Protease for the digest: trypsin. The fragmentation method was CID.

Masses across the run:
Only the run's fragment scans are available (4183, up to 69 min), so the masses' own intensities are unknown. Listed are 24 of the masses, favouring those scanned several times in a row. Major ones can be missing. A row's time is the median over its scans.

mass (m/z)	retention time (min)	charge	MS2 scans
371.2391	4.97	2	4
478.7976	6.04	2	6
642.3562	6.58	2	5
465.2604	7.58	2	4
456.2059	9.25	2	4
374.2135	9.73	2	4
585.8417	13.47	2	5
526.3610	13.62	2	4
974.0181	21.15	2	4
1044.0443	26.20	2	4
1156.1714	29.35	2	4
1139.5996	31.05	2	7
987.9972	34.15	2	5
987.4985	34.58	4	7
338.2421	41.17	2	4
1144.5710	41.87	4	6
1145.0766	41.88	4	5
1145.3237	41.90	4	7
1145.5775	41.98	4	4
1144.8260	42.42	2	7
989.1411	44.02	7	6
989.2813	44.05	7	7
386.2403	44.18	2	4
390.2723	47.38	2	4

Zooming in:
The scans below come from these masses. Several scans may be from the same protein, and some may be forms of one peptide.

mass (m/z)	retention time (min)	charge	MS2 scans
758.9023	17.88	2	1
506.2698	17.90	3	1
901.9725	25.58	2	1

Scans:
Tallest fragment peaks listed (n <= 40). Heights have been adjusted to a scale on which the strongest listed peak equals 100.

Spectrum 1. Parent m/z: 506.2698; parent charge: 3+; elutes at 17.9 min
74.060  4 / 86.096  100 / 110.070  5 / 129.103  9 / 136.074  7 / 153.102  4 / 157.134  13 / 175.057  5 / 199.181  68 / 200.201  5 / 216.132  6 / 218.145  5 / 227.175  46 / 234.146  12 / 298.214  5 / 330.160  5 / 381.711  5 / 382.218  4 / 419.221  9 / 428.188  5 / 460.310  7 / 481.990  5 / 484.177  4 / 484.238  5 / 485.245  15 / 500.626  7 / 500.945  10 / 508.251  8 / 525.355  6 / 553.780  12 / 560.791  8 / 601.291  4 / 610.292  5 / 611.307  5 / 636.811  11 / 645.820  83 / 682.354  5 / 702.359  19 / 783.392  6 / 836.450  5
Assignment: LIALGEHTGDLYSK
Estimated confidence: 99%
Close rivals: none in contention
Peak identities: {"y1++": 74.060, "immonium L/I": 86.096, "immonium H": 110.070, "y1-H2O+": 129.103, "immonium Y": 136.074, "a2+": 199.181, "y2-H2O+": 216.132, "b2+": 227.175, "y2+": 234.146, "b3+": 298.214, "y11-H2O++": 601.291, "y11++": 610.292, "y12-H2O++": 636.811, "y12++": 645.820, "y6+": 682.354, "y13++": 702.359, "y7+": 783.392}

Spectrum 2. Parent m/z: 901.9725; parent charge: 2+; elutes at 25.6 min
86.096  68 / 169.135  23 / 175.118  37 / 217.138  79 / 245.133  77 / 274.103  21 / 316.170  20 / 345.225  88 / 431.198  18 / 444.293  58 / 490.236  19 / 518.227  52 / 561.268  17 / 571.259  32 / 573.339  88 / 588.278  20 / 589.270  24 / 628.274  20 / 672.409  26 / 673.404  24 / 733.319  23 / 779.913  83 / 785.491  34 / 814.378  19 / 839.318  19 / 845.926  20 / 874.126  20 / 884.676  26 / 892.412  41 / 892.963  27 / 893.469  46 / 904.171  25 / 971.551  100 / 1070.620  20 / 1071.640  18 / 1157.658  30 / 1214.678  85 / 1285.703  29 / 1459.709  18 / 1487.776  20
Assignment: LMAN[Deamidated]SAGSVADLVEVGIR
Estimated confidence: 99%
Close rivals: none in contention
Peak identities: {"immonium L/I": 86.096, "y1+": 175.118, "a2+": 217.138, "b2+": 245.133, "internal-AN[Deamidated]S": 274.103, "b3+": 316.170, "y3+": 345.225, "b4+": 431.198, "y4+": 444.293, "a5+": 490.236, "b5+": 518.227, "a6+": 561.268, "b6-H2O+": 571.259, "y5+": 573.339, "b6+": 589.270, "b7-H2O+": 628.274, "y6+": 672.409, "b8+": 733.319, "y16++": 779.913, "y7+": 785.491, "b9-H2O+": 814.378, "prec-H2O++": 892.963, "prec-NH3++": 893.469, "y9+": 971.551, "y10+": 1070.620, "y11+": 1157.658, "y12+": 1214.678, "y13+": 1285.703, "y15+": 1487.776}

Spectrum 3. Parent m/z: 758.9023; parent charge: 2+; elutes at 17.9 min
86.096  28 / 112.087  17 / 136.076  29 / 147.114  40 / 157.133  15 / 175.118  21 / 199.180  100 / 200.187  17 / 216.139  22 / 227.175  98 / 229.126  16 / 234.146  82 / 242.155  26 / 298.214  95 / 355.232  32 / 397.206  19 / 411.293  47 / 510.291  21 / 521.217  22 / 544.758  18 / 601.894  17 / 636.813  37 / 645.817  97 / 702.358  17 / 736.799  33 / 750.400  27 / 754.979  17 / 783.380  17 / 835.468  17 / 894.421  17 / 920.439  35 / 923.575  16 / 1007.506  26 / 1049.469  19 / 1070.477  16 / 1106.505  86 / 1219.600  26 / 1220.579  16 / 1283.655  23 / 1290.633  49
The same neutral mass as scan 1, at another charge and at about the same time. The peaks in common include scan 1's b2+, b3+, y2+, y7+, y12++ and y13++.
Assignment: LIALGEHTGDLYSK
Estimated confidence: 99%
Close rivals: none in contention
Peak identities: {"immonium L/I": 86.096, "immonium Y": 136.076, "y1+": 147.114, "a2+": 199.180, "b2+": 227.175, "y2+": 234.146, "b3+": 298.214, "internal-IALG": 355.232, "y3+": 397.206, "b4+": 411.293, "y4+": 510.291, "y10-H2O++": 544.758, "y12-H2O++": 636.813, "y12++": 645.817, "y13++": 702.358, "prec-NH3++": 750.400, "y7+": 783.380, "b8+": 835.468, "y8+": 920.439, "b10+": 1007.506, "y9+": 1049.469, "y10+": 1106.505, "y11+": 1219.600, "b12+": 1283.655, "y12+": 1290.633}

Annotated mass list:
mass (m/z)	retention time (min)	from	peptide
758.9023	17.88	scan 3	LIALGEHTGDLYSK
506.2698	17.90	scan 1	LIALGEHTGDLYSK
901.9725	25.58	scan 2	LMAN[Deamidated]SAGSVADLVEVGIR